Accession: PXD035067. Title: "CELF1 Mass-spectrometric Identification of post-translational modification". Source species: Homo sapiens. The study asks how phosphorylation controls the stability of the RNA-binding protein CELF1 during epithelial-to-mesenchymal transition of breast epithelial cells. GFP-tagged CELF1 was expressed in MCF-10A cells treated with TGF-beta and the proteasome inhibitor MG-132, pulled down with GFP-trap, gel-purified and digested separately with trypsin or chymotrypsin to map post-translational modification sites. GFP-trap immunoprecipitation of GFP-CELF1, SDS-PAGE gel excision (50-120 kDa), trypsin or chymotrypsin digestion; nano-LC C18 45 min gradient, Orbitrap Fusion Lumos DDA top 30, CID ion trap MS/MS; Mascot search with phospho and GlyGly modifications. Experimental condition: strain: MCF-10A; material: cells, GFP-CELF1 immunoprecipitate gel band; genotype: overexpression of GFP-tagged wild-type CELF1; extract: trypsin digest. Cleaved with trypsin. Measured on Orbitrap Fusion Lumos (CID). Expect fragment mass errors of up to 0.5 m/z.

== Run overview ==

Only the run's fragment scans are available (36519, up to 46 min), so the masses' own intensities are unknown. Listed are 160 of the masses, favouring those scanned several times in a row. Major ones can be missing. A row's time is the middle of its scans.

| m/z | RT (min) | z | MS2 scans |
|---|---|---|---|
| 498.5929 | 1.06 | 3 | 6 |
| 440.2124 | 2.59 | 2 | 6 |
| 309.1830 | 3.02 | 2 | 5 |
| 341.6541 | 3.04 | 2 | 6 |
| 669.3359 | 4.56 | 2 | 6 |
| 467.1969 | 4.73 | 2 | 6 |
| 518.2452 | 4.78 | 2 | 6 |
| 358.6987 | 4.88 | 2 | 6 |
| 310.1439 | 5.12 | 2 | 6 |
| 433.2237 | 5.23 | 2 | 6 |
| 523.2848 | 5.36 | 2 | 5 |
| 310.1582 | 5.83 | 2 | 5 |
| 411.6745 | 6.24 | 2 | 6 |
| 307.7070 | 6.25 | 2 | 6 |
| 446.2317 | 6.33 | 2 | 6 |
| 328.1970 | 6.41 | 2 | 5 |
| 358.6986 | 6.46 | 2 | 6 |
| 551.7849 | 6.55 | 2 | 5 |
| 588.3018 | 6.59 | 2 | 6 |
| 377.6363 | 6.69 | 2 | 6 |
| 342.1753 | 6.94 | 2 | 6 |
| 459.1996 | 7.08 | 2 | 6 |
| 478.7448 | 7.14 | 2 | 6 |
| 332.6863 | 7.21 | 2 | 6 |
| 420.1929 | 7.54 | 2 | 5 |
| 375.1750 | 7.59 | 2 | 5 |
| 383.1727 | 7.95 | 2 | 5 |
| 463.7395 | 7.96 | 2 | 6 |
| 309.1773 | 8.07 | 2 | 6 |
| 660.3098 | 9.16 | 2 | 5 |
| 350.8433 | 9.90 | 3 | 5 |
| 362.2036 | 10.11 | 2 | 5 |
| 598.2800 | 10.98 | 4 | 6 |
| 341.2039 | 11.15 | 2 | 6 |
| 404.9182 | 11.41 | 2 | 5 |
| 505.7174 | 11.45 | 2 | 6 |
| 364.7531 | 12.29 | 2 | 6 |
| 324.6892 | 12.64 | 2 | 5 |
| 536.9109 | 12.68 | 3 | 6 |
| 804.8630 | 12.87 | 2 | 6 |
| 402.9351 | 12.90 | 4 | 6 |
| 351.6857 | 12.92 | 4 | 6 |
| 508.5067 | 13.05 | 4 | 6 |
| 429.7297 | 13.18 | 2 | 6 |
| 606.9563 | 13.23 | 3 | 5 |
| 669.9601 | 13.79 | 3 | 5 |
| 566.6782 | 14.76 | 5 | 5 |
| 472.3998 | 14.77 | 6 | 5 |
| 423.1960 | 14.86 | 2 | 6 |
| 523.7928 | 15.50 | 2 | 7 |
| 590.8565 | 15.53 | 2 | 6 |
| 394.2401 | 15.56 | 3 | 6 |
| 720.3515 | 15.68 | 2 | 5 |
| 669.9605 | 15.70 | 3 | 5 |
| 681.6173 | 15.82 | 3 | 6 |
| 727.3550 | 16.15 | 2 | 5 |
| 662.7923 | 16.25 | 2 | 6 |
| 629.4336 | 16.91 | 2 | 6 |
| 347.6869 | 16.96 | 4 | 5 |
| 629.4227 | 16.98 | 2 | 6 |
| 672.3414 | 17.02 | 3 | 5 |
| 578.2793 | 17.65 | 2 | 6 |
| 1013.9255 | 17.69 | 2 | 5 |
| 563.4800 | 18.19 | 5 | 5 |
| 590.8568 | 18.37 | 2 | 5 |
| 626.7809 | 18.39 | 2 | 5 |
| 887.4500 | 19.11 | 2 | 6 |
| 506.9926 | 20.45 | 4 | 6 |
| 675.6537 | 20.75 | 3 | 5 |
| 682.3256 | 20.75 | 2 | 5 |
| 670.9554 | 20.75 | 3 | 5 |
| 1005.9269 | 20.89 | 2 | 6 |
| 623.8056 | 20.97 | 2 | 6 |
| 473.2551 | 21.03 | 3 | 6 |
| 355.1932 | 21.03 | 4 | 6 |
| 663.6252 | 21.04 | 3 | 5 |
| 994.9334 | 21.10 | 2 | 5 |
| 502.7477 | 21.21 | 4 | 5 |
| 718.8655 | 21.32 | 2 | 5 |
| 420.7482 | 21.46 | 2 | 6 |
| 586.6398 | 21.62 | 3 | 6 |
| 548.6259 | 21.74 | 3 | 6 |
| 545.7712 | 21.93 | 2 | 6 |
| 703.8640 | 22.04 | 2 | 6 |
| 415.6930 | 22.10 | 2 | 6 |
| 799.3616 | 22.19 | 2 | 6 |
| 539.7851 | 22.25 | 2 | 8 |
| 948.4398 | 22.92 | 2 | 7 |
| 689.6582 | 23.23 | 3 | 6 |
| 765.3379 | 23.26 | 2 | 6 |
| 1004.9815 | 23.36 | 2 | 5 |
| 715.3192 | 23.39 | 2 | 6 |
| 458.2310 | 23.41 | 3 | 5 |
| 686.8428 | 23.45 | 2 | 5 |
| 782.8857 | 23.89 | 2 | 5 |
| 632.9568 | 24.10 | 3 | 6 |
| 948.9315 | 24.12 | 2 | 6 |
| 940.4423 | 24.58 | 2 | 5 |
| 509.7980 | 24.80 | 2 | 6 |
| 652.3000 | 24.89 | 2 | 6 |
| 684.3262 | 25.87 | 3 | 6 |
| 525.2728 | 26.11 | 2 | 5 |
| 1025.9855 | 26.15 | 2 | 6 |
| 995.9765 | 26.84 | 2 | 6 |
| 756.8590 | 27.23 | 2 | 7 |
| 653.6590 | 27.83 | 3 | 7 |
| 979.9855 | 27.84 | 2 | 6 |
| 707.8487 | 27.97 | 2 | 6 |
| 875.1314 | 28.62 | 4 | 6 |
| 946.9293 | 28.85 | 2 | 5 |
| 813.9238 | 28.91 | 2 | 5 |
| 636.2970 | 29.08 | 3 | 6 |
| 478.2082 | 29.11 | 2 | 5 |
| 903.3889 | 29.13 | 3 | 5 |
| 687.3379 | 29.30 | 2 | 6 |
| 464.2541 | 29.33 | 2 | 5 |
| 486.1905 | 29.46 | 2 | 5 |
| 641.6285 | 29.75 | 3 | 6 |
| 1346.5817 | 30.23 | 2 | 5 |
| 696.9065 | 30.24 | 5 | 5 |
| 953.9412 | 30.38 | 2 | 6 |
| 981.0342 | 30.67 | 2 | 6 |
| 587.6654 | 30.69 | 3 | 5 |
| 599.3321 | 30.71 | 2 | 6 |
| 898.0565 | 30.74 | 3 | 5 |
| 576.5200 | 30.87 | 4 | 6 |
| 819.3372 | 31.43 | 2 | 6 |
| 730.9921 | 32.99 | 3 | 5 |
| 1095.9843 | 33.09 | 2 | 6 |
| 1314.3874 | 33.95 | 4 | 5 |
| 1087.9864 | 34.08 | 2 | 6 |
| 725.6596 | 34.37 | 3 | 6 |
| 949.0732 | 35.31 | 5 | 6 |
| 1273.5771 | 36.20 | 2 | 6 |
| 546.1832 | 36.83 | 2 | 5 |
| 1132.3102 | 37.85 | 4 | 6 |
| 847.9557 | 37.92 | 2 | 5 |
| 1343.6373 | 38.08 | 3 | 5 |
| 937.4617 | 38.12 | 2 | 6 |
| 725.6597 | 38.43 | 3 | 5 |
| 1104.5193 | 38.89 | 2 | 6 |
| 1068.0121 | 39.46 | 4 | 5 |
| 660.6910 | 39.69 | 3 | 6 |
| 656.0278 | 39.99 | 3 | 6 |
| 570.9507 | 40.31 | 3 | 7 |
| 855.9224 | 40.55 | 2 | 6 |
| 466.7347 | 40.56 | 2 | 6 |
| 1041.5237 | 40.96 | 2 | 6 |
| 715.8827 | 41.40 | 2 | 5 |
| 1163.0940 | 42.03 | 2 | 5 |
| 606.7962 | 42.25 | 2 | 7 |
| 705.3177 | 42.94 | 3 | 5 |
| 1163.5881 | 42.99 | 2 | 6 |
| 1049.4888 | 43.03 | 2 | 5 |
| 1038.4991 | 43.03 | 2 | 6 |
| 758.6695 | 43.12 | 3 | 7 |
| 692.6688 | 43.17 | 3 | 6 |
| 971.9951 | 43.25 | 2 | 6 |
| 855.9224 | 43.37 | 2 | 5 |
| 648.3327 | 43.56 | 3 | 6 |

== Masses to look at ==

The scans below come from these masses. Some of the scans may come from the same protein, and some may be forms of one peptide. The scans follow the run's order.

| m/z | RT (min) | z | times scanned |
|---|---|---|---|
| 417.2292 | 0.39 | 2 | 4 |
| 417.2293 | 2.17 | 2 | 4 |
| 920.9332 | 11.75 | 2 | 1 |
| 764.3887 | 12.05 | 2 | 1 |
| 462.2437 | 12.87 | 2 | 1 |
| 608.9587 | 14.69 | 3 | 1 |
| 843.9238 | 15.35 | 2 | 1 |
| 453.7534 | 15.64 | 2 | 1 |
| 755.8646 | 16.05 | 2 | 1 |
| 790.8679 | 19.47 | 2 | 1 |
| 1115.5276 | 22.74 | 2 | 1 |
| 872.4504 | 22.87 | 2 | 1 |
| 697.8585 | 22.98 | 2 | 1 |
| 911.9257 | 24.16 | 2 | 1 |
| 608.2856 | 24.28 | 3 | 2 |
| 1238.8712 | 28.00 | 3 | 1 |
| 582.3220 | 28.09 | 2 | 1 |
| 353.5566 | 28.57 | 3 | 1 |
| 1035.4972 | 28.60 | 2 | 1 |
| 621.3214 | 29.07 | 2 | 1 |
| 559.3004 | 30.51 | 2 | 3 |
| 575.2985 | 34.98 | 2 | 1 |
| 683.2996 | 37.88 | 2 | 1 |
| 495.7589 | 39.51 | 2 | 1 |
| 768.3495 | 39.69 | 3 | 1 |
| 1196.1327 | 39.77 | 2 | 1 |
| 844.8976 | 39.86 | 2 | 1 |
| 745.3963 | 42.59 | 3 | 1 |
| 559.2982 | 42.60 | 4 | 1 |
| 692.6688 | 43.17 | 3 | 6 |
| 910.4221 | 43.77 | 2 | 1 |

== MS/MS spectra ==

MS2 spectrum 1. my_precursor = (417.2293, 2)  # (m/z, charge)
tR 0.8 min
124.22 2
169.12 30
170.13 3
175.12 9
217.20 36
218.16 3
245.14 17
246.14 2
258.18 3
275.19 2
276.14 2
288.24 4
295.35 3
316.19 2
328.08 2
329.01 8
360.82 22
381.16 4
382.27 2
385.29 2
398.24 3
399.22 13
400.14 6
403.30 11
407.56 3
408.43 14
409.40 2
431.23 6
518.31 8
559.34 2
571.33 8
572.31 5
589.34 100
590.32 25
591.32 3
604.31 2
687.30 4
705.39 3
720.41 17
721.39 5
Fragment assignments: 275.19 is y2 +QK | 403.30 is y3 +K | 518.31 is y4 +D | 589.34 is y5 +A | 295.35 is y5^2 | 720.41 is y6 +M | 360.82 is y6^2 | 245.14 is b2 +IM | 316.19 is b3 +A | 431.23 is b4 +D | 559.34 is b5 +K | 687.30 is b6 +Q | 258.18 is y2-17 | 385.29 is y3-18 | 571.33 is y5-18 | 217.20 is a2 | 288.24 is a3 | 408.43 is precursor-18^2 | 590.32 is y5 M+1 | 721.39 is y6 M+1
Interpretation: IMADKQK - 0.99
From: Green fluorescent protein (GFP, P42212, Aequorea victoria)

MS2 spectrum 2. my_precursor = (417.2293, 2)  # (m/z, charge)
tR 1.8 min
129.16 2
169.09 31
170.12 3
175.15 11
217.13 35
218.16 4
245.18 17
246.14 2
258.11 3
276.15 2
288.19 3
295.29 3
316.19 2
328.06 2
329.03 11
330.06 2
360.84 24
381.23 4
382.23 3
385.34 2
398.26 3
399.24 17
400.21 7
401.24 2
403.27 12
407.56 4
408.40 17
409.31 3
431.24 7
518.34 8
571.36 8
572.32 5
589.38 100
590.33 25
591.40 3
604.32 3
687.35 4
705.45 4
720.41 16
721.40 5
Same precursor as scan 1. The peaks in common include scan 1's b4, b6, y3, y4, y5, y5^2, y6 and y6^2.
Fragment assignments: 403.27 is y3 +KQK | 518.34 is y4 +D | 589.38 is y5 +A | 295.29 is y5^2 | 720.41 is y6 +M | 360.84 is y6^2 | 245.18 is b2 +IM | 316.19 is b3 +A | 431.24 is b4 +D | 687.35 is b6 +KQ | 129.16 is y1-18 | 258.11 is y2-17 | 385.34 is y3-18 | 571.36 is y5-18 | 217.13 is a2 | 288.19 is a3 | 408.40 is precursor-18^2 | 590.33 is y5 M+1 | 721.40 is y6 M+1
Interpretation: IMADKQK - 0.99
From: Green fluorescent protein (GFP, P42212, Aequorea victoria)

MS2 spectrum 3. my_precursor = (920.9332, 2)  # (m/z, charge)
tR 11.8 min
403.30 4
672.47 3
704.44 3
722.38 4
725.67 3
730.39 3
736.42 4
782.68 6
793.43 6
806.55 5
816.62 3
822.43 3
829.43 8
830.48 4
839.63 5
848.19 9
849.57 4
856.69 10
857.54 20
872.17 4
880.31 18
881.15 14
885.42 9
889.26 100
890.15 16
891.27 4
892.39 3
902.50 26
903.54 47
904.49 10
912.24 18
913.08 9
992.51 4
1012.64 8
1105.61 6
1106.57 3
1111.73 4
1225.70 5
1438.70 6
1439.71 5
Fragment assignments: 403.30 is y3 +KQK | 736.42 is y6 +M(ox)AD | 849.57 is y7 +I | 1012.64 is y8 +Y | 1111.73 is y9 +V | 1225.70 is y10 +N | 725.67 is y12^2 +SH | 782.68 is y13^2 +N | 730.39 is b6 | 829.43 is b7 +V | 992.51 is b8 +Y | 1105.61 is b9 +I | 1438.70 is b12 +M(ox)AD | 848.19 is b14^2 +KQ | 912.24 is precursor-18^2 | 830.48 is b7 M+1 | 1106.57 is b9 M+1 | 1439.71 is b12 M+1
Interpretation: NYNSHNVYIM(ox)ADKQK - 0.99
From: Green fluorescent protein (GFP, P42212, Aequorea victoria)

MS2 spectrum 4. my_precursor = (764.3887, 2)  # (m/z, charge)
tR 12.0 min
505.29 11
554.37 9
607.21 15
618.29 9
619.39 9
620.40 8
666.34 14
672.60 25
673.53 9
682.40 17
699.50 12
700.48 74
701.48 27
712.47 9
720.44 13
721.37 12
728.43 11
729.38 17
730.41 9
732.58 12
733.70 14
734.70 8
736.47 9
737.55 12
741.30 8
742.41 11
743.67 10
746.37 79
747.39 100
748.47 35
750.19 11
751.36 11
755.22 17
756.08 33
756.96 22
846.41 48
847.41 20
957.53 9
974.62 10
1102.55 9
Fragment assignments: 505.29 is y4 | 846.41 is y7 +PED | 974.62 is y8 +Q | 1102.55 is y9 +Q | 672.60 is y11^2 +LQ | 554.37 is b5 | 682.40 is b6 +Q | 847.41 is y7 M+1
Interpretation: ALLQQQPEDDSKR - 0.99
From: Signal recognition particle subunit SRP68 (SRP68, Q9UHB9)

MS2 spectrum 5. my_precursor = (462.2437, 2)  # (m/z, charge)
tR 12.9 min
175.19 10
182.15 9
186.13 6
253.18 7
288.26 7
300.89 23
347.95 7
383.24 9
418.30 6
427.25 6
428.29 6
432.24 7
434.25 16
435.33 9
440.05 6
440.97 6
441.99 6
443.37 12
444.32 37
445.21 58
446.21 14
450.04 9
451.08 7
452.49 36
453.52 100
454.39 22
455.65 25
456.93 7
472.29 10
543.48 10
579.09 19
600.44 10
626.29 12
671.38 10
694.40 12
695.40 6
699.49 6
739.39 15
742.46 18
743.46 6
Fragment assignments: 182.15 is y1 +Y | 253.18 is y2 +A | 452.49 is y4 +AQ | 694.40 is y6 +LE | 472.29 is b4 | 543.48 is b5 +A | 671.38 is b6 +Q | 742.46 is b7 +A | 434.25 is y4-18 | 444.32 is a4 | 453.52 is precursor-18^2 | 695.40 is y6 M+1 | 743.46 is b7 M+1
Interpretation: TKLEAQAY - 0.98
From: Signal recognition particle subunit SRP68 (SRP68, Q9UHB9)

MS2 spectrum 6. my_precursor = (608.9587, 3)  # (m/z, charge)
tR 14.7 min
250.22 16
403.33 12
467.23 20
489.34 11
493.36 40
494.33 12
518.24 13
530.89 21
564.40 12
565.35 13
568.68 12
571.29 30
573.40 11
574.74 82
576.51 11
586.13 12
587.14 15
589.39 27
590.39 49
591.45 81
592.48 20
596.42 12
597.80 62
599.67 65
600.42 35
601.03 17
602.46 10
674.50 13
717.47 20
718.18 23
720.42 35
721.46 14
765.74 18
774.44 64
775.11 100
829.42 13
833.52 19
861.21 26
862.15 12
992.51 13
Compared with scan 3, the neutral mass is about 16.00 Da lighter. Recurring here: that scan's b7, b8 and y3. Moved by the same mass, divided by the ion's charge: scan 3's y6 to 720.42, y7 to 833.52, y12^2 to 717.47, y13^2 to 774.44.
Fragment assignments: 403.33 is y3 +KQK | 518.24 is y4 +D | 589.39 is y5 +A | 720.42 is y6 +M | 833.52 is y7 +I | 717.47 is y12^2 | 774.44 is y13^2 +N | 571.29 is y14^3 +Y | 829.42 is b7 | 992.51 is b8 +Y | 596.42 is y10-18^2 | 250.22 is a2 | 721.46 is y6 M+1
Interpretation: NYNSHNVYIMADKQK - 0.99
From: Green fluorescent protein (GFP, P42212, Aequorea victoria)

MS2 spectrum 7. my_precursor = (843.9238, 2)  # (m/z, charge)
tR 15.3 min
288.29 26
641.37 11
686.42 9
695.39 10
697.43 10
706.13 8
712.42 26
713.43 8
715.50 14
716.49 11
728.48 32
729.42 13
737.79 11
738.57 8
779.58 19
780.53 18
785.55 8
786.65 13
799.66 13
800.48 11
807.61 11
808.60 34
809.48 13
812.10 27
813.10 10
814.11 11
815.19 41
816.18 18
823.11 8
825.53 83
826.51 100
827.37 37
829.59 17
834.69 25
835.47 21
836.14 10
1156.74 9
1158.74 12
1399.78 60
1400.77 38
Fragment assignments: 715.50 is y6 | 1156.74 is y10 | 1158.74 is b11 | 697.43 is y6-18
Interpretation: (ac)-M(ox)GRAGPRSTADTRPR - 0.90
From: Uncharacterized protein CSNK1G2-AS1 (CSNK1G2-AS1, Q8NCQ2)

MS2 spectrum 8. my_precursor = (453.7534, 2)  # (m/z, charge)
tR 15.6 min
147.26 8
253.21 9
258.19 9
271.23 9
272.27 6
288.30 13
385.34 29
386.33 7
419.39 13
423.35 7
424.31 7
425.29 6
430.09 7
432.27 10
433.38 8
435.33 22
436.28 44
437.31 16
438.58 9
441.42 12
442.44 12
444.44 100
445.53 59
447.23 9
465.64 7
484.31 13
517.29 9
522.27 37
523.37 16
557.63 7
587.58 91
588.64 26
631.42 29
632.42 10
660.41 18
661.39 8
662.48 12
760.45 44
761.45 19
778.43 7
Fragment assignments: none made
Interpretation: no peptide assigned

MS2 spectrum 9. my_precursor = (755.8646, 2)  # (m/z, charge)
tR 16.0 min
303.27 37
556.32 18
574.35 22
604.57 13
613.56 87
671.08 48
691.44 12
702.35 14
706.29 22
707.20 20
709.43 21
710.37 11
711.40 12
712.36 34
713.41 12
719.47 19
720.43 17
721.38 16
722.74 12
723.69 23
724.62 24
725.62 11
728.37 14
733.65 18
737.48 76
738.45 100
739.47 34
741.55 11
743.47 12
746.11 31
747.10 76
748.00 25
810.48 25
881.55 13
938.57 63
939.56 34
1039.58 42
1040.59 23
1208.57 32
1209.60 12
Fragment assignments: 303.27 is y2 +KR | 709.43 is y5 +YQD | 810.48 is y6 +T | 881.55 is y7 +A | 938.57 is y8 +G | 1039.58 is y9 +T | 613.56 is y10^2 +W | 671.08 is y11^2 +D | 706.29 is y12^2 +A | 1208.57 is b11 | 691.44 is y5-18 | 556.32 is b5-17 | 747.10 is precursor-18^2 | 710.37 is y5 M+1 | 939.56 is y8 M+1 | 1040.59 is y9 M+1 | 1209.60 is b11 M+1
Interpretation: VADWTGATYQDKR - 0.99
From: Eukaryotic translation initiation factor 3 subunit D (EIF3D, O15371)

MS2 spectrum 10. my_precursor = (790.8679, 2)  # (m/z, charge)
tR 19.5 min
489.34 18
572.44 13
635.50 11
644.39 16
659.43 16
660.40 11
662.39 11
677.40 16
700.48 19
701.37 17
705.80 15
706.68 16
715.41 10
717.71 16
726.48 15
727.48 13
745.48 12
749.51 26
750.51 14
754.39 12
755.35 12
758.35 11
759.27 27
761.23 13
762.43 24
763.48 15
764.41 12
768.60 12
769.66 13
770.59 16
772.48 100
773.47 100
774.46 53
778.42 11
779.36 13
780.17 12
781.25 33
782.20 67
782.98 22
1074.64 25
Fragment assignments: none made
Interpretation: unknown

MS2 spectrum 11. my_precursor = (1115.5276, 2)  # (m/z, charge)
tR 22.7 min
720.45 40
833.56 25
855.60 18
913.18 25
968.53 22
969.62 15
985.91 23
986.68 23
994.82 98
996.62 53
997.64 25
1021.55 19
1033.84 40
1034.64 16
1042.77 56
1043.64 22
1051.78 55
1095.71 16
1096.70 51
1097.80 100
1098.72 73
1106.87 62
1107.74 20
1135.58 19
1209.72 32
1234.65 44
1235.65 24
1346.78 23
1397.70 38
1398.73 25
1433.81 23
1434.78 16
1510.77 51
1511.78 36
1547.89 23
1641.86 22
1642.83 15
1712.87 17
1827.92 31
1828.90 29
Compared with scan 6, the neutral mass is about 405.19 Da heavier. The peaks in common include that scan's y6 and y7. Moved by the same mass: scan 6's b7 to 1234.65 (b10 here), b8 to 1397.70 (b11 here).
Fragment assignments: 720.45 is y6 | 833.56 is y7 +I | 996.62 is y8 +Y | 1095.71 is y9 +V | 1209.72 is y10 +N | 1346.78 is y11 +H | 1433.81 is y12 +S | 1547.89 is y13 +N | 913.18 is y15^2 +NY | 994.82 is y16^2 +Y | 1021.55 is b8 | 1135.58 is b9 +N | 1234.65 is b10 +V | 1397.70 is b11 +Y | 1510.77 is b12 +I | 1641.86 is b13 +M | 1712.87 is b14 +A | 1827.92 is b15 +D | 1042.77 is b17^2 +KQ | 1106.87 is precursor-18^2 | 997.64 is y8 M+1 | 1235.65 is b10 M+1 | 1398.73 is b11 M+1 | 1434.78 is y12 M+1 | 1511.78 is b12 M+1 | 1642.83 is b13 M+1 | 1828.90 is b15 M+1
Interpretation: LEYNYNSHNVYIMADKQK - 0.99
From: Green fluorescent protein (GFP, P42212, Aequorea victoria)

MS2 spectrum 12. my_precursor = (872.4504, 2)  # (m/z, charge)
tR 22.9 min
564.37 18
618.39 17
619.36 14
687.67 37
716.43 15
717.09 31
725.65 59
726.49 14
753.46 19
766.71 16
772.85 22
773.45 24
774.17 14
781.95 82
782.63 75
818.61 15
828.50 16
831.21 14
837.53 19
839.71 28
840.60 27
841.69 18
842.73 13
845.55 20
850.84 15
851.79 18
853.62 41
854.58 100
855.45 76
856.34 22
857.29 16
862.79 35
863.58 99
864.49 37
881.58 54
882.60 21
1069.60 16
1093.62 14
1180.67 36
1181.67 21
Fragment assignments: 564.37 is y5 | 766.71 is y14^2 | 753.46 is b7 | 881.58 is b8 +Q | 1093.62 is b10 +PD | 1180.67 is b11 +S | 781.95 is b15^2 | 882.60 is b8 M+1 | 1181.67 is b11 M+1
Interpretation: LVQQAGRQPDSPTALY - 0.90
From: Myb-binding protein 1A (MYBBP1A, Q9BQG0)

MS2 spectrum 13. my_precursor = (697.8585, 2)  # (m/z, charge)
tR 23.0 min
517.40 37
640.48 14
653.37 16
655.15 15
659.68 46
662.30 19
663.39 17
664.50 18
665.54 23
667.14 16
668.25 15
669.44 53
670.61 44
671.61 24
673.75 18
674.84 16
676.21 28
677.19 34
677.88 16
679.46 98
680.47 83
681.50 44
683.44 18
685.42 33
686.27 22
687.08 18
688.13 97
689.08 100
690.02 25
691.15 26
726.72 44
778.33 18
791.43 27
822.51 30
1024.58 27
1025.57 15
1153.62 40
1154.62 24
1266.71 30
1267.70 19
Fragment assignments: 822.51 is y6 | 1024.58 is y8 +SD | 1153.62 is y9 +E | 1266.71 is y10 +L | 689.08 is precursor-18^2 | 1025.57 is y8 M+1 | 1154.62 is y9 M+1 | 1267.70 is y10 M+1
Interpretation: KLESDYEILER - 0.99
From: Isoleucine--tRNA ligase, cytoplasmic (IARS1, P41252)

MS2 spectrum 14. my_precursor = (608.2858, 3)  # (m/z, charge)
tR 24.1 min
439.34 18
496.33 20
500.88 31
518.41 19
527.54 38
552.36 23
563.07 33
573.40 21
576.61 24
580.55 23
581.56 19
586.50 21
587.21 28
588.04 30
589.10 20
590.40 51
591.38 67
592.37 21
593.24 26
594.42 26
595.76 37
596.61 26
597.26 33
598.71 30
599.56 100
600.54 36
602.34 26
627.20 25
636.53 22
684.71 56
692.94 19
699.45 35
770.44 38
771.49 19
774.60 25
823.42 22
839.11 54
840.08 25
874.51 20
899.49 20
Fragment assignments: 439.34 is y3 +YEK | 552.36 is y4 +L | 699.45 is y5 +M(ox) | 770.44 is y6 +A | 899.49 is y7 +E | 500.88 is y8^2 +T | 823.42 is b8 | 527.54 is b10^2 +TE | 563.07 is b11^2 +A | 636.53 is b12^2 +M(ox) | 692.94 is b13^2 +L | 774.60 is b14^2 +Y | 839.11 is b15^2 +E | 591.38 is b6-18 | 518.41 is b10-18^2 or y13^3 | 602.34 is precursor-18^3 | 592.37 is b6-18 M+1 | 771.49 is y6 M+1
Interpretation: VGDLHSDVTEAM(ox)LYEK - 0.99
From: Polyadenylate-binding protein 4 (PABPC4, Q13310)

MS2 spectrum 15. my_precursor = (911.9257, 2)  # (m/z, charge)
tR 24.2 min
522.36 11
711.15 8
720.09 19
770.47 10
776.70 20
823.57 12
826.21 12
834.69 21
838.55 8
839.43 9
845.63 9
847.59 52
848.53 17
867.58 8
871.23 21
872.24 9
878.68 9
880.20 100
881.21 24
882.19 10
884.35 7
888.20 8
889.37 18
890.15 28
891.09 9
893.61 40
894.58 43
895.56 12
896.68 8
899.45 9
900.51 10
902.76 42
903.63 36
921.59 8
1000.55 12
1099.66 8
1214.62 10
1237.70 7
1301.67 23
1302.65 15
Same neutral mass as scan 14, in a different charge state and at about the same time. The peaks in common include scan 14's b8, y6 and y7.
Fragment assignments: 770.47 is y6 | 899.45 is y7 +E | 1000.55 is y8 +T | 1099.66 is y9 +V | 1214.62 is y10 +D | 1301.67 is y11 +S | 720.09 is y12^2 +H | 776.70 is y13^2 +L | 522.36 is b5 | 823.57 is b8 +SDV | 902.76 is precursor-18^2 | 1302.65 is y11 M+1
Interpretation: VGDLHSDVTEAM(ox)LYEK - 0.99
From: Polyadenylate-binding protein 4 (PABPC4, Q13310)

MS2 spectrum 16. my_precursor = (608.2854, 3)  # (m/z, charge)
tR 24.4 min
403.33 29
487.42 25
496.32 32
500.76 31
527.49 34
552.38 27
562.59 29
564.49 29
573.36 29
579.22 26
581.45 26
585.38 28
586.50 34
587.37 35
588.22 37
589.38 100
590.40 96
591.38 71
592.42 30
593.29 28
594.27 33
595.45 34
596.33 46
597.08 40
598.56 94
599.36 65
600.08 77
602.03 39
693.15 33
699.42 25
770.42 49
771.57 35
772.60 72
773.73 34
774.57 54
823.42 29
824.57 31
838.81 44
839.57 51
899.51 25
The same precursor as scan 14 and at about the same time. Recurring here: that scan's b13^2, b14^2, b15^2, y4, y5, y6, y7 and y8^2.
Fragment assignments: 552.38 is y4 | 699.42 is y5 +M(ox) | 770.42 is y6 +A | 899.51 is y7 +E | 500.76 is y8^2 +T | 823.42 is b8 | 527.49 is b10^2 +TE | 562.59 is b11^2 +A | 693.15 is b13^2 +M(ox)L | 774.57 is b14^2 +Y | 838.81 is b15^2 +E | 403.33 is b8-18^2
Interpretation: VGDLHSDVTEAM(ox)LYEK - 0.99
From: Polyadenylate-binding protein 4 (PABPC4, Q13310)

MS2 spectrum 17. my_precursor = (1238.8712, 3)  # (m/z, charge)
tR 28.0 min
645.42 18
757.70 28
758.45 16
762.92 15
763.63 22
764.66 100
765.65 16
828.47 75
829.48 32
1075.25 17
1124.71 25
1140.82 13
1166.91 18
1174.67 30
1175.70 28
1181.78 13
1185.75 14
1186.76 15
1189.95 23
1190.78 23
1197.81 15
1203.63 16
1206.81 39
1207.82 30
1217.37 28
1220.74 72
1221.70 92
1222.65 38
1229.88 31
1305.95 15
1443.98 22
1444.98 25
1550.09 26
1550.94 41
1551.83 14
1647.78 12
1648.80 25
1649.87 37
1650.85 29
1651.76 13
Fragment assignments: 645.42 is y6 | 757.70 is y14^2 | 1075.25 is y21^2 | 1649.87 is y31^2 | 1217.37 is b12
Interpretation: QGSGSSQ(deam)PMEVQEGYGFGSGDDPYSSAEPHVSGVKR - 0.20; alternatively QGSGSSQPMEVQ(deam)EGYGFGSGDDPYSSAEPHVSGVKR - 0.15
Same sequence; the site is what is uncertain.
From: Transcription intermediary factor 1-beta (TRIM28, Q13263), if the peptide is right

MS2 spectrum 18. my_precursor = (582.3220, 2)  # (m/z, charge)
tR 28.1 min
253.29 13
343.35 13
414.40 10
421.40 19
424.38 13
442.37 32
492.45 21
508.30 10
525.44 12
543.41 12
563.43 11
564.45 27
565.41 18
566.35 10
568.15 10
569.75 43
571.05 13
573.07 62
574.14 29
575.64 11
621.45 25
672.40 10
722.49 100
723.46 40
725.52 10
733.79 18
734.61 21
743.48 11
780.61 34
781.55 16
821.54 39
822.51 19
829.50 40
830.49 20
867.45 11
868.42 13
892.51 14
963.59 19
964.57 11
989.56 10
Fragment assignments: 421.40 is y3 +FVR | 492.45 is y4 +A | 621.45 is y5 +E | 722.49 is y6 +T | 821.54 is y7 +V | 892.51 is y8 +A | 963.59 is y9 +A | 343.35 is b4 | 442.37 is b5 +V | 543.41 is b6 +T | 672.40 is b7 +E | 743.48 is b8 +A | 989.56 is b10 +FV | 424.38 is b5-18 | 525.44 is b6-18 | 725.52 is b8-18 | 414.40 is a5 | 573.07 is precursor-18^2 | 723.46 is y6 M+1 | 822.51 is y7 M+1 | 964.57 is y9 M+1
Interpretation: LSAAVTEAFVR - 0.99
From: Valine--tRNA ligase (VARS1, P26640)

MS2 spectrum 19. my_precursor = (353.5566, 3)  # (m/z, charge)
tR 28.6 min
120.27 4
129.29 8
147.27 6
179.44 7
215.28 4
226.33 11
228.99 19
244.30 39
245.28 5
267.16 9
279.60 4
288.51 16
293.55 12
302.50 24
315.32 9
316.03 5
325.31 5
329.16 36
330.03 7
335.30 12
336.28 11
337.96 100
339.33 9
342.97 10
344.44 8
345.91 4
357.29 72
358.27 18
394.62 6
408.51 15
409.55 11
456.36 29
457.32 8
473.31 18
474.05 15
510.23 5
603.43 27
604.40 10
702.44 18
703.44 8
Fragment assignments: 147.27 is y1 +K | 244.30 is y2 +P | 357.29 is y3 +I | 473.31 is y8^2 | 702.44 is b6 | 408.51 is b7^2 +I | 339.33 is y3-18 | 342.97 is b6-18^2 | 228.99 is y4^2 or b4^2 | 302.50 is y5^2 or b5^2 | 456.36 is y4 or b4 | 603.43 is y5 or b5 | 358.27 is y3 M+1 | 703.44 is b6 M+1
Interpretation: IKVDFVIPK - 0.99
From: Cold shock domain-containing protein E1 (CSDE1, O75534)

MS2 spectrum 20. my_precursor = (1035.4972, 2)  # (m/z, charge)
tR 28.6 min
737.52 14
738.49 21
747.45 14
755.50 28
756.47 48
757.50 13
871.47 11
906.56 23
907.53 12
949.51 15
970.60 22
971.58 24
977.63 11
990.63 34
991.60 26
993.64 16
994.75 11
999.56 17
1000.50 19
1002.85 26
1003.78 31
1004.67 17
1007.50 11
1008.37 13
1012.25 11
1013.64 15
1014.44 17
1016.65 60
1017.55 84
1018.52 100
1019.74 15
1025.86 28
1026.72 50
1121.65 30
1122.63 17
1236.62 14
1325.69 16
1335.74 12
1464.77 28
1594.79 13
Fragment assignments: 1121.65 is y11 | 1236.62 is y12 +D | 1335.74 is y13 +V | 1464.77 is y14 +E | 949.51 is b8 | 1594.79 is b14 | 1026.72 is precursor-18^2 | 1122.63 is y11 M+1
Interpretation: FVMEVEVDGQKFQGAGSNK - 0.90
From: Interleukin enhancer-binding factor 3 (ILF3, Q12906)

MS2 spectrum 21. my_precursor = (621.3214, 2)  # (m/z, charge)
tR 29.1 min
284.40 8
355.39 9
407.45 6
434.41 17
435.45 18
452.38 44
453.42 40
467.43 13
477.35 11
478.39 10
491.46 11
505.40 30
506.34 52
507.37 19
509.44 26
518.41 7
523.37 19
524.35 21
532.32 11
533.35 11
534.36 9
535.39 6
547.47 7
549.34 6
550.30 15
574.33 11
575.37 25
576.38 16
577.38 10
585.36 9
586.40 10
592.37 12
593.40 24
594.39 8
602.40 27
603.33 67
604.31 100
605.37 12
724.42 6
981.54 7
Fragment assignments: 467.43 is y4 | 724.42 is y6 +EK | 981.54 is y9 +GTV | 491.46 is y9^2 | 518.41 is b5
Interpretation: FLGTVEKEATF - 0.35
From: Cold shock domain-containing protein E1 (CSDE1, O75534), if the peptide is right

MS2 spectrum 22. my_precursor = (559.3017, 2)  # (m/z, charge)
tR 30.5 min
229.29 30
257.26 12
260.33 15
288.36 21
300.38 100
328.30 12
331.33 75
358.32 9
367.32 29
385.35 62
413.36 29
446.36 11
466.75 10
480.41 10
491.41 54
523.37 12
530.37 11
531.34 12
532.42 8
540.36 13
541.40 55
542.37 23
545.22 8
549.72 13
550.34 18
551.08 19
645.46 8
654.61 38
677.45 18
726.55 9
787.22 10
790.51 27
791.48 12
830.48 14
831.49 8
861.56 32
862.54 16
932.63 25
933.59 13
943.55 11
Fragment assignments: 288.36 is y2 +LR | 530.37 is y4 +EL | 677.45 is y5 +M(ox) | 790.51 is y6 +L | 861.56 is y7 +A | 932.63 is y8 +A | 257.26 is b3 +NAA | 328.30 is b4 +A | 830.48 is b8 | 943.55 is b9 +L | 229.29 is a3 | 413.36 is a5 | 550.34 is precursor-18^2 | 791.48 is y6 M+1 | 831.49 is b8 M+1 | 862.54 is y7 M+1 | 933.59 is y8 M+1
Interpretation: NAAALM(ox)ELLR - 0.99
From: Angiomotin (AMOT, Q4VCS5)

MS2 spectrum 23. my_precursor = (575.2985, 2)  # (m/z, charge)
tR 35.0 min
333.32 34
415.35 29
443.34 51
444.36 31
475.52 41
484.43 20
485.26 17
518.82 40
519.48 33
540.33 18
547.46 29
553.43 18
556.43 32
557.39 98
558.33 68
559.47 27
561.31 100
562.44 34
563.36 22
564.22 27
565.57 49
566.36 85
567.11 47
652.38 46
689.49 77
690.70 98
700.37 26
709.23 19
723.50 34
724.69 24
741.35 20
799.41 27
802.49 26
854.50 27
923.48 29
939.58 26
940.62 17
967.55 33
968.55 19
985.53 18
Fragment assignments: 333.32 is y2 +WK | 561.31 is y4 +EV | 689.49 is y5 +Q | 802.49 is y6 +L | 475.52 is y7^2 +F | 415.35 is y3-17 | 443.34 is b4-18 | 700.37 is b6-18 | 799.41 is b7-18 | 985.53 is b8-18 | 566.36 is precursor-18^2 | 562.44 is y4 M+1
Interpretation: EAFLQEVWK - 0.90
From: Valine--tRNA ligase (VARS1, P26640)

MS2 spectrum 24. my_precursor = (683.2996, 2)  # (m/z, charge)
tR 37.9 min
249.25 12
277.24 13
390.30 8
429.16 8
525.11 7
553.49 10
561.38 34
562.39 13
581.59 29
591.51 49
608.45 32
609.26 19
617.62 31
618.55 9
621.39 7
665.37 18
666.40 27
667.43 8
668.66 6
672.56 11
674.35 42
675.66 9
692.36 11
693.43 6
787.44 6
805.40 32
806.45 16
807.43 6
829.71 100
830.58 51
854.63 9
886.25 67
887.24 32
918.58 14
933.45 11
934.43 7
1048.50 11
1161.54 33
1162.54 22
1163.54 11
Fragment assignments: 561.38 is y4 | 249.25 is b2 +M(ox)T | 621.39 is b5 +DQE | 692.36 is b6 +A | 805.40 is b7 +I | 933.45 is b8 +Q | 1048.50 is b9 +D | 1161.54 is b10 +L | 787.44 is b7-18 | 562.39 is y4 M+1 | 693.43 is b6 M+1 | 806.45 is b7 M+1 | 934.43 is b8 M+1 | 1162.54 is b10 M+1
Interpretation: M(ox)TDQEAIQDLW - 0.99
From: Nucleophosmin (NPM1, P06748)

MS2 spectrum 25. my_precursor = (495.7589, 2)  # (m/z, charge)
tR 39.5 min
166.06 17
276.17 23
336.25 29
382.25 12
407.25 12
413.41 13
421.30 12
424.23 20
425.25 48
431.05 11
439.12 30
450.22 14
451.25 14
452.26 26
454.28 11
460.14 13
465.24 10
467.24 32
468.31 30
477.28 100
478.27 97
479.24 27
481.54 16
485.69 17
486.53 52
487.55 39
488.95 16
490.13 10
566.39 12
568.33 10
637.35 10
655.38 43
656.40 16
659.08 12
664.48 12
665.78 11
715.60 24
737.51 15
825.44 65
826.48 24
Fragment assignments: 166.06 is y1 +F | 336.25 is y3 +AV | 465.24 is y4 +E | 566.39 is y5 +T | 425.25 is b4 | 655.38 is b6 +TE | 825.44 is b8 +AV | 407.25 is b4-18 | 637.35 is b6-18 | 486.53 is precursor-18^2 | 656.40 is b6 M+1 | 826.48 is b8 M+1
Interpretation: DLPVTEAVF - 0.99
From: Leucine-rich PPR motif-containing protein, mitochondrial (LRPPRC, P42704)

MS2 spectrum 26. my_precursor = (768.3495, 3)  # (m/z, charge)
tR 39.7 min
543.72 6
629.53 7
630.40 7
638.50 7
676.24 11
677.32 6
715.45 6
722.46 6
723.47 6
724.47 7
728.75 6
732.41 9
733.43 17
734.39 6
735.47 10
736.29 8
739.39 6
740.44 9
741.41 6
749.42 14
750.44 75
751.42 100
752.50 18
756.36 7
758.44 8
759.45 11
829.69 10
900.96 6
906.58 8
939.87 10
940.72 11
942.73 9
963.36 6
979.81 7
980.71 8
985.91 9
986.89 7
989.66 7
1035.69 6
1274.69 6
Fragment assignments: 732.41 is y5 | 829.69 is y13^2 | 759.45 is b6 | 715.45 is y5-17
Interpretation: TLNEWDSRHC(cam)N(deam)GVDWRQK as its M+1 isotope - 0.20; alternatively TLN(deam)EWDSRHC(cam)NGVDWRQK as its M+1 isotope - 0.05
From: Eukaryotic translation initiation factor 3 subunit D (EIF3D, O15371), if the peptide is right

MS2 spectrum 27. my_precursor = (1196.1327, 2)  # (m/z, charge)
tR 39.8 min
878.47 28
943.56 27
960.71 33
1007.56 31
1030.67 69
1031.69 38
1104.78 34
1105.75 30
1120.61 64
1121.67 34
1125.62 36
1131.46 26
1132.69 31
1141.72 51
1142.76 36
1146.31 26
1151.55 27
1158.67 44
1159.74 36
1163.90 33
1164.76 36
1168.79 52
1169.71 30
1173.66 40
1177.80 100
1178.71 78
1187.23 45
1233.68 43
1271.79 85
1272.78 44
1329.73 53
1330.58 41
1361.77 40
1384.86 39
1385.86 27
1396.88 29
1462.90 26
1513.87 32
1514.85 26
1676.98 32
Fragment assignments: 943.56 is y9 | 1030.67 is y10 +S | 1158.67 is y11 +Q | 1271.79 is y12 +L | 1384.86 is y13 +I | 1513.87 is y14 +E | 1676.98 is y15 +Y | 878.47 is b8 | 1007.56 is b9 +E | 1120.61 is b10 +I | 1233.68 is b11 +L | 1361.77 is b12 +Q | 960.71 is y17^2 or b18^2 | 1187.23 is precursor-18^2 | 1031.69 is y10 M+1 | 1121.67 is b10 M+1 | 1159.74 is y11 M+1 | 1272.78 is y12 M+1 | 1385.86 is y13 M+1 | 1514.85 is y14 M+1
Interpretation: AAVTEDKYEILQSVDDAAIVIK - 0.90
From: Interleukin enhancer-binding factor 3 (ILF3, Q12906)

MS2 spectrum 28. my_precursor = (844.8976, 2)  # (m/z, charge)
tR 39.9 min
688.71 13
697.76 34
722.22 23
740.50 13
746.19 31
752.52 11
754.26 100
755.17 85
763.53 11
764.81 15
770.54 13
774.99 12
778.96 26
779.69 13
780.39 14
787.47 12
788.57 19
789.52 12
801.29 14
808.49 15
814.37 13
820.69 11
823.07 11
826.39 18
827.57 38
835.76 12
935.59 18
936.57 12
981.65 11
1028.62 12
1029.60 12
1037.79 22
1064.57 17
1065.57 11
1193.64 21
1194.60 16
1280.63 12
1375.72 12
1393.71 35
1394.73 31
Fragment assignments: 754.26 is y6 | 788.57 is b7 | 935.59 is b8 +F | 1064.57 is b9 +E | 1193.64 is b10 +E | 1280.63 is b11 +S | 1393.71 is b12 +L | 770.54 is b7-18 | 1375.72 is b12-18 | 789.52 is b7 M+1 | 936.57 is b8 M+1 | 1065.57 is b9 M+1 | 1194.60 is b10 M+1 | 1394.73 is b12 M+1
Interpretation: VFYHLGAFEESLNY - 0.99
From: 26S proteasome non-ATPase regulatory subunit 1 (PSMD1, Q99460)

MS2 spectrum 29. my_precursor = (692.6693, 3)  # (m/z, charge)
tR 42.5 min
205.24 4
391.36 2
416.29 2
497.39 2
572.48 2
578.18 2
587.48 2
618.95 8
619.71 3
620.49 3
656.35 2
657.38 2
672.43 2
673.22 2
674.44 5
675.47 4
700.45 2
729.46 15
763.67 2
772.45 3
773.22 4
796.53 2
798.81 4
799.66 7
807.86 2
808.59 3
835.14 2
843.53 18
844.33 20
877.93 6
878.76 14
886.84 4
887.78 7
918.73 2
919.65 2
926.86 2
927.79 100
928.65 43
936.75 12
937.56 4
Fragment assignments: 674.44 is y7 | 844.33 is b17^2 | 878.76 is b18-18^2 or b18-17^2
Interpretation: AGEAAELQDAEVESSAKSGKP as its M+2 isotope - 0.75
From: Opioid growth factor receptor (OGFR, Q9NZT2), if the peptide is right

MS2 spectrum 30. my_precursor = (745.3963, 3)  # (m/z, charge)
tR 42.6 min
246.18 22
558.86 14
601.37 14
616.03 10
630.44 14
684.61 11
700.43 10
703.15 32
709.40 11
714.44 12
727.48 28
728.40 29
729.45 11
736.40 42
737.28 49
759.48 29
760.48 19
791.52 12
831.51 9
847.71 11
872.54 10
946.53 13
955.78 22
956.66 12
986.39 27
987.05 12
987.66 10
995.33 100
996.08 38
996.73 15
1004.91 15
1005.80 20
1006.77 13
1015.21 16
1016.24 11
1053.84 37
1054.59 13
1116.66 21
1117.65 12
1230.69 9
Fragment assignments: 246.18 is y2 +AR | 831.51 is y8 | 946.53 is y9 +D | 700.43 is y13^2 | 847.71 is y15^2 +FF | 955.78 is y17^2 +TD | 1004.91 is y18^2 +V | 1053.84 is y19^2 +P | 995.33 is b18^2
Interpretation: KPVTDFFLQLVDAGKVDDAR - 0.99
From: Leucine-rich PPR motif-containing protein, mitochondrial (LRPPRC, P42704)

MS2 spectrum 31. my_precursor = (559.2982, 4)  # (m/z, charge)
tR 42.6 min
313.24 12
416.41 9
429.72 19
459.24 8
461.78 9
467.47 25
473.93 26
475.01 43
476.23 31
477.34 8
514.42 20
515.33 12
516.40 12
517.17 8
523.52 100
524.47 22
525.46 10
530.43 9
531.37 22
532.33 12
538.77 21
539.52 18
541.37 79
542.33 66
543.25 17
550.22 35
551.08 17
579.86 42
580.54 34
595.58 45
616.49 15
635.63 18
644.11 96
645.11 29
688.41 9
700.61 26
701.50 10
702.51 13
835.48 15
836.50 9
Fragment assignments: 416.41 is y8^2 | 473.93 is y9^2 +D | 523.52 is y10^2 +V | 579.86 is y11^2 +L | 644.11 is y12^2 +Q | 700.61 is y13^2 +L | 467.47 is y13^3 | 541.37 is b5 | 688.41 is b6 +F | 835.48 is b7 +F | 475.01 is b8^2 +L | 595.58 is b10^2 +QL | 702.51 is b12^2 +VD | 459.24 is y4-17 | 836.50 is b7 M+1
Interpretation: KPVTDFFLQLVDAGKVDDAR - 0.90
From: Leucine-rich PPR motif-containing protein, mitochondrial (LRPPRC, P42704)

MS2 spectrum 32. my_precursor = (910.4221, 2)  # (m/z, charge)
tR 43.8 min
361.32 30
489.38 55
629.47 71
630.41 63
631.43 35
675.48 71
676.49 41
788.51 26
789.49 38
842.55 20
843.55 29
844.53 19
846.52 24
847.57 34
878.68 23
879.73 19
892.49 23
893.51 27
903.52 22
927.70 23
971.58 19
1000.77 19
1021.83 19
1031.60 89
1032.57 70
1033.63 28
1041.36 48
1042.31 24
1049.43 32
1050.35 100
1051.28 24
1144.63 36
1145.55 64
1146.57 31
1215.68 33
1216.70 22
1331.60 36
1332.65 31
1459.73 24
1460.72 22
Fragment assignments: 361.32 is y2 +WR | 489.38 is y3 +Q | 675.48 is y4 +W | 788.51 is y5 +L | 903.52 is y6 +D | 1031.60 is y7 +Q | 1144.63 is y8 +I | 1215.68 is y9 +A | 789.49 is b7 | 1145.55 is b10 +QDL | 1331.60 is b11 +W | 1459.73 is b12 +Q | 676.49 is y4 M+1 | 1146.57 is b10 M+1 | 1216.70 is y9 M+1 | 1332.65 is b11 M+1 | 1460.72 is b12 M+1
Interpretation: MTDQEAIQDLWQWR - 0.99
From: Nucleophosmin (NPM1, P06748)

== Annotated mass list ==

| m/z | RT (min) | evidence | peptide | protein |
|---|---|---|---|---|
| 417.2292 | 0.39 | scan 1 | IMADKQK | GFP |
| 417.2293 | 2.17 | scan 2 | IMADKQK | GFP |
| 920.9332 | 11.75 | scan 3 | NYNSHNVYIM(ox)ADKQK | GFP |
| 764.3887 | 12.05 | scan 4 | ALLQQQPEDDSKR | SRP68 |
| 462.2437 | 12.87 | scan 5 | TKLEAQAY | SRP68 |
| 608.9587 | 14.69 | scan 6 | NYNSHNVYIMADKQK | GFP |
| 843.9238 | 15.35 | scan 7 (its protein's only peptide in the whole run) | (ac)-M(ox)GRAGPRSTADTRPR | CSNK1G2-AS1 (rests on one peptide) |
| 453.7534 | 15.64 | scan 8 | no label | - |
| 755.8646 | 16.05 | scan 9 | VADWTGATYQDKR | EIF3D |
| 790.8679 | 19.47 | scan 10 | no label | - |
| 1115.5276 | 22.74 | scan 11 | LEYNYNSHNVYIMADKQK | GFP |
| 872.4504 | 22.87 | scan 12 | LVQQAGRQPDSPTALY | MYBBP1A |
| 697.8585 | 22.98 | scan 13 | KLESDYEILER | IARS1 |
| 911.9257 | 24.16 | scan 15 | VGDLHSDVTEAM(ox)LYEK | PABPC4 |
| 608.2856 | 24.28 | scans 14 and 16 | VGDLHSDVTEAM(ox)LYEK | PABPC4 |
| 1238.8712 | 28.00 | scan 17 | QGSGSSQ(deam)PMEVQEGYGFGSGDDPYSSAEPHVSGVKR (only a guess) | TRIM28, if the peptide is right |
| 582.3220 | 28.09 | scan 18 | LSAAVTEAFVR | VARS1 |
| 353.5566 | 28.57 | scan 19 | IKVDFVIPK | CSDE1 |
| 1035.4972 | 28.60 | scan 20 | FVMEVEVDGQKFQGAGSNK | ILF3 |
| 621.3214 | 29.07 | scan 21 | FLGTVEKEATF (only a guess) | CSDE1, if the peptide is right |
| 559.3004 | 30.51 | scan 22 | NAAALM(ox)ELLR | AMOT |
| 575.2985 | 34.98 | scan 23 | EAFLQEVWK | VARS1 |
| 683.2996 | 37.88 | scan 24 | M(ox)TDQEAIQDLW | NPM1 |
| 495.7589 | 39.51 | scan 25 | DLPVTEAVF | LRPPRC |
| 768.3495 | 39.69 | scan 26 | TLNEWDSRHC(cam)N(deam)GVDWRQK as its M+1 isotope (only a guess) | EIF3D, if the peptide is right |
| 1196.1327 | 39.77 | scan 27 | AAVTEDKYEILQSVDDAAIVIK | ILF3 |
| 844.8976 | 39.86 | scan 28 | VFYHLGAFEESLNY | PSMD1 |
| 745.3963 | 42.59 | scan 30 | KPVTDFFLQLVDAGKVDDAR | LRPPRC |
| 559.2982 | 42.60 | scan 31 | KPVTDFFLQLVDAGKVDDAR | LRPPRC |
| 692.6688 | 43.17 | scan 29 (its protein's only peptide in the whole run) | AGEAAELQDAEVESSAKSGKP as its M+2 isotope (uncertain) | OGFR, if the peptide is right (rests on one peptide) |
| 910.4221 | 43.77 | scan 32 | MTDQEAIQDLWQWR | NPM1 |

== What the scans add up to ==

- Scans 1, 2, 3, 6 and 11: 3 peptides of Green fluorescent protein (GFP, P42212, Aequorea victoria). These scans cover residues 141-158 of its 238 residues.
- Scans 4 and 5: 2 peptides of Signal recognition particle subunit SRP68 (SRP68, Q9UHB9). These scans cover residues 182-189 and 405-417 of its 627 residues.
- Scans 18 and 23: 2 peptides of Valine--tRNA ligase (VARS1, P26640). These scans cover residues 410-418 and 451-461 of its 1264 residues.
- Scans 20 and 27: 2 peptides of Interleukin enhancer-binding factor 3 (ILF3, Q12906). These scans cover residues 137-158 and 555-573 of its 894 residues.
- Scans 24 and 32: 2 peptides of Nucleophosmin (NPM1, P06748). These scans cover residues 278-291 of its 294 residues.
- Scans 25, 30 and 31: 2 peptides of Leucine-rich PPR motif-containing protein, mitochondrial (LRPPRC, P42704). These scans cover residues 227-235 and 1252-1271 of its 1394 residues.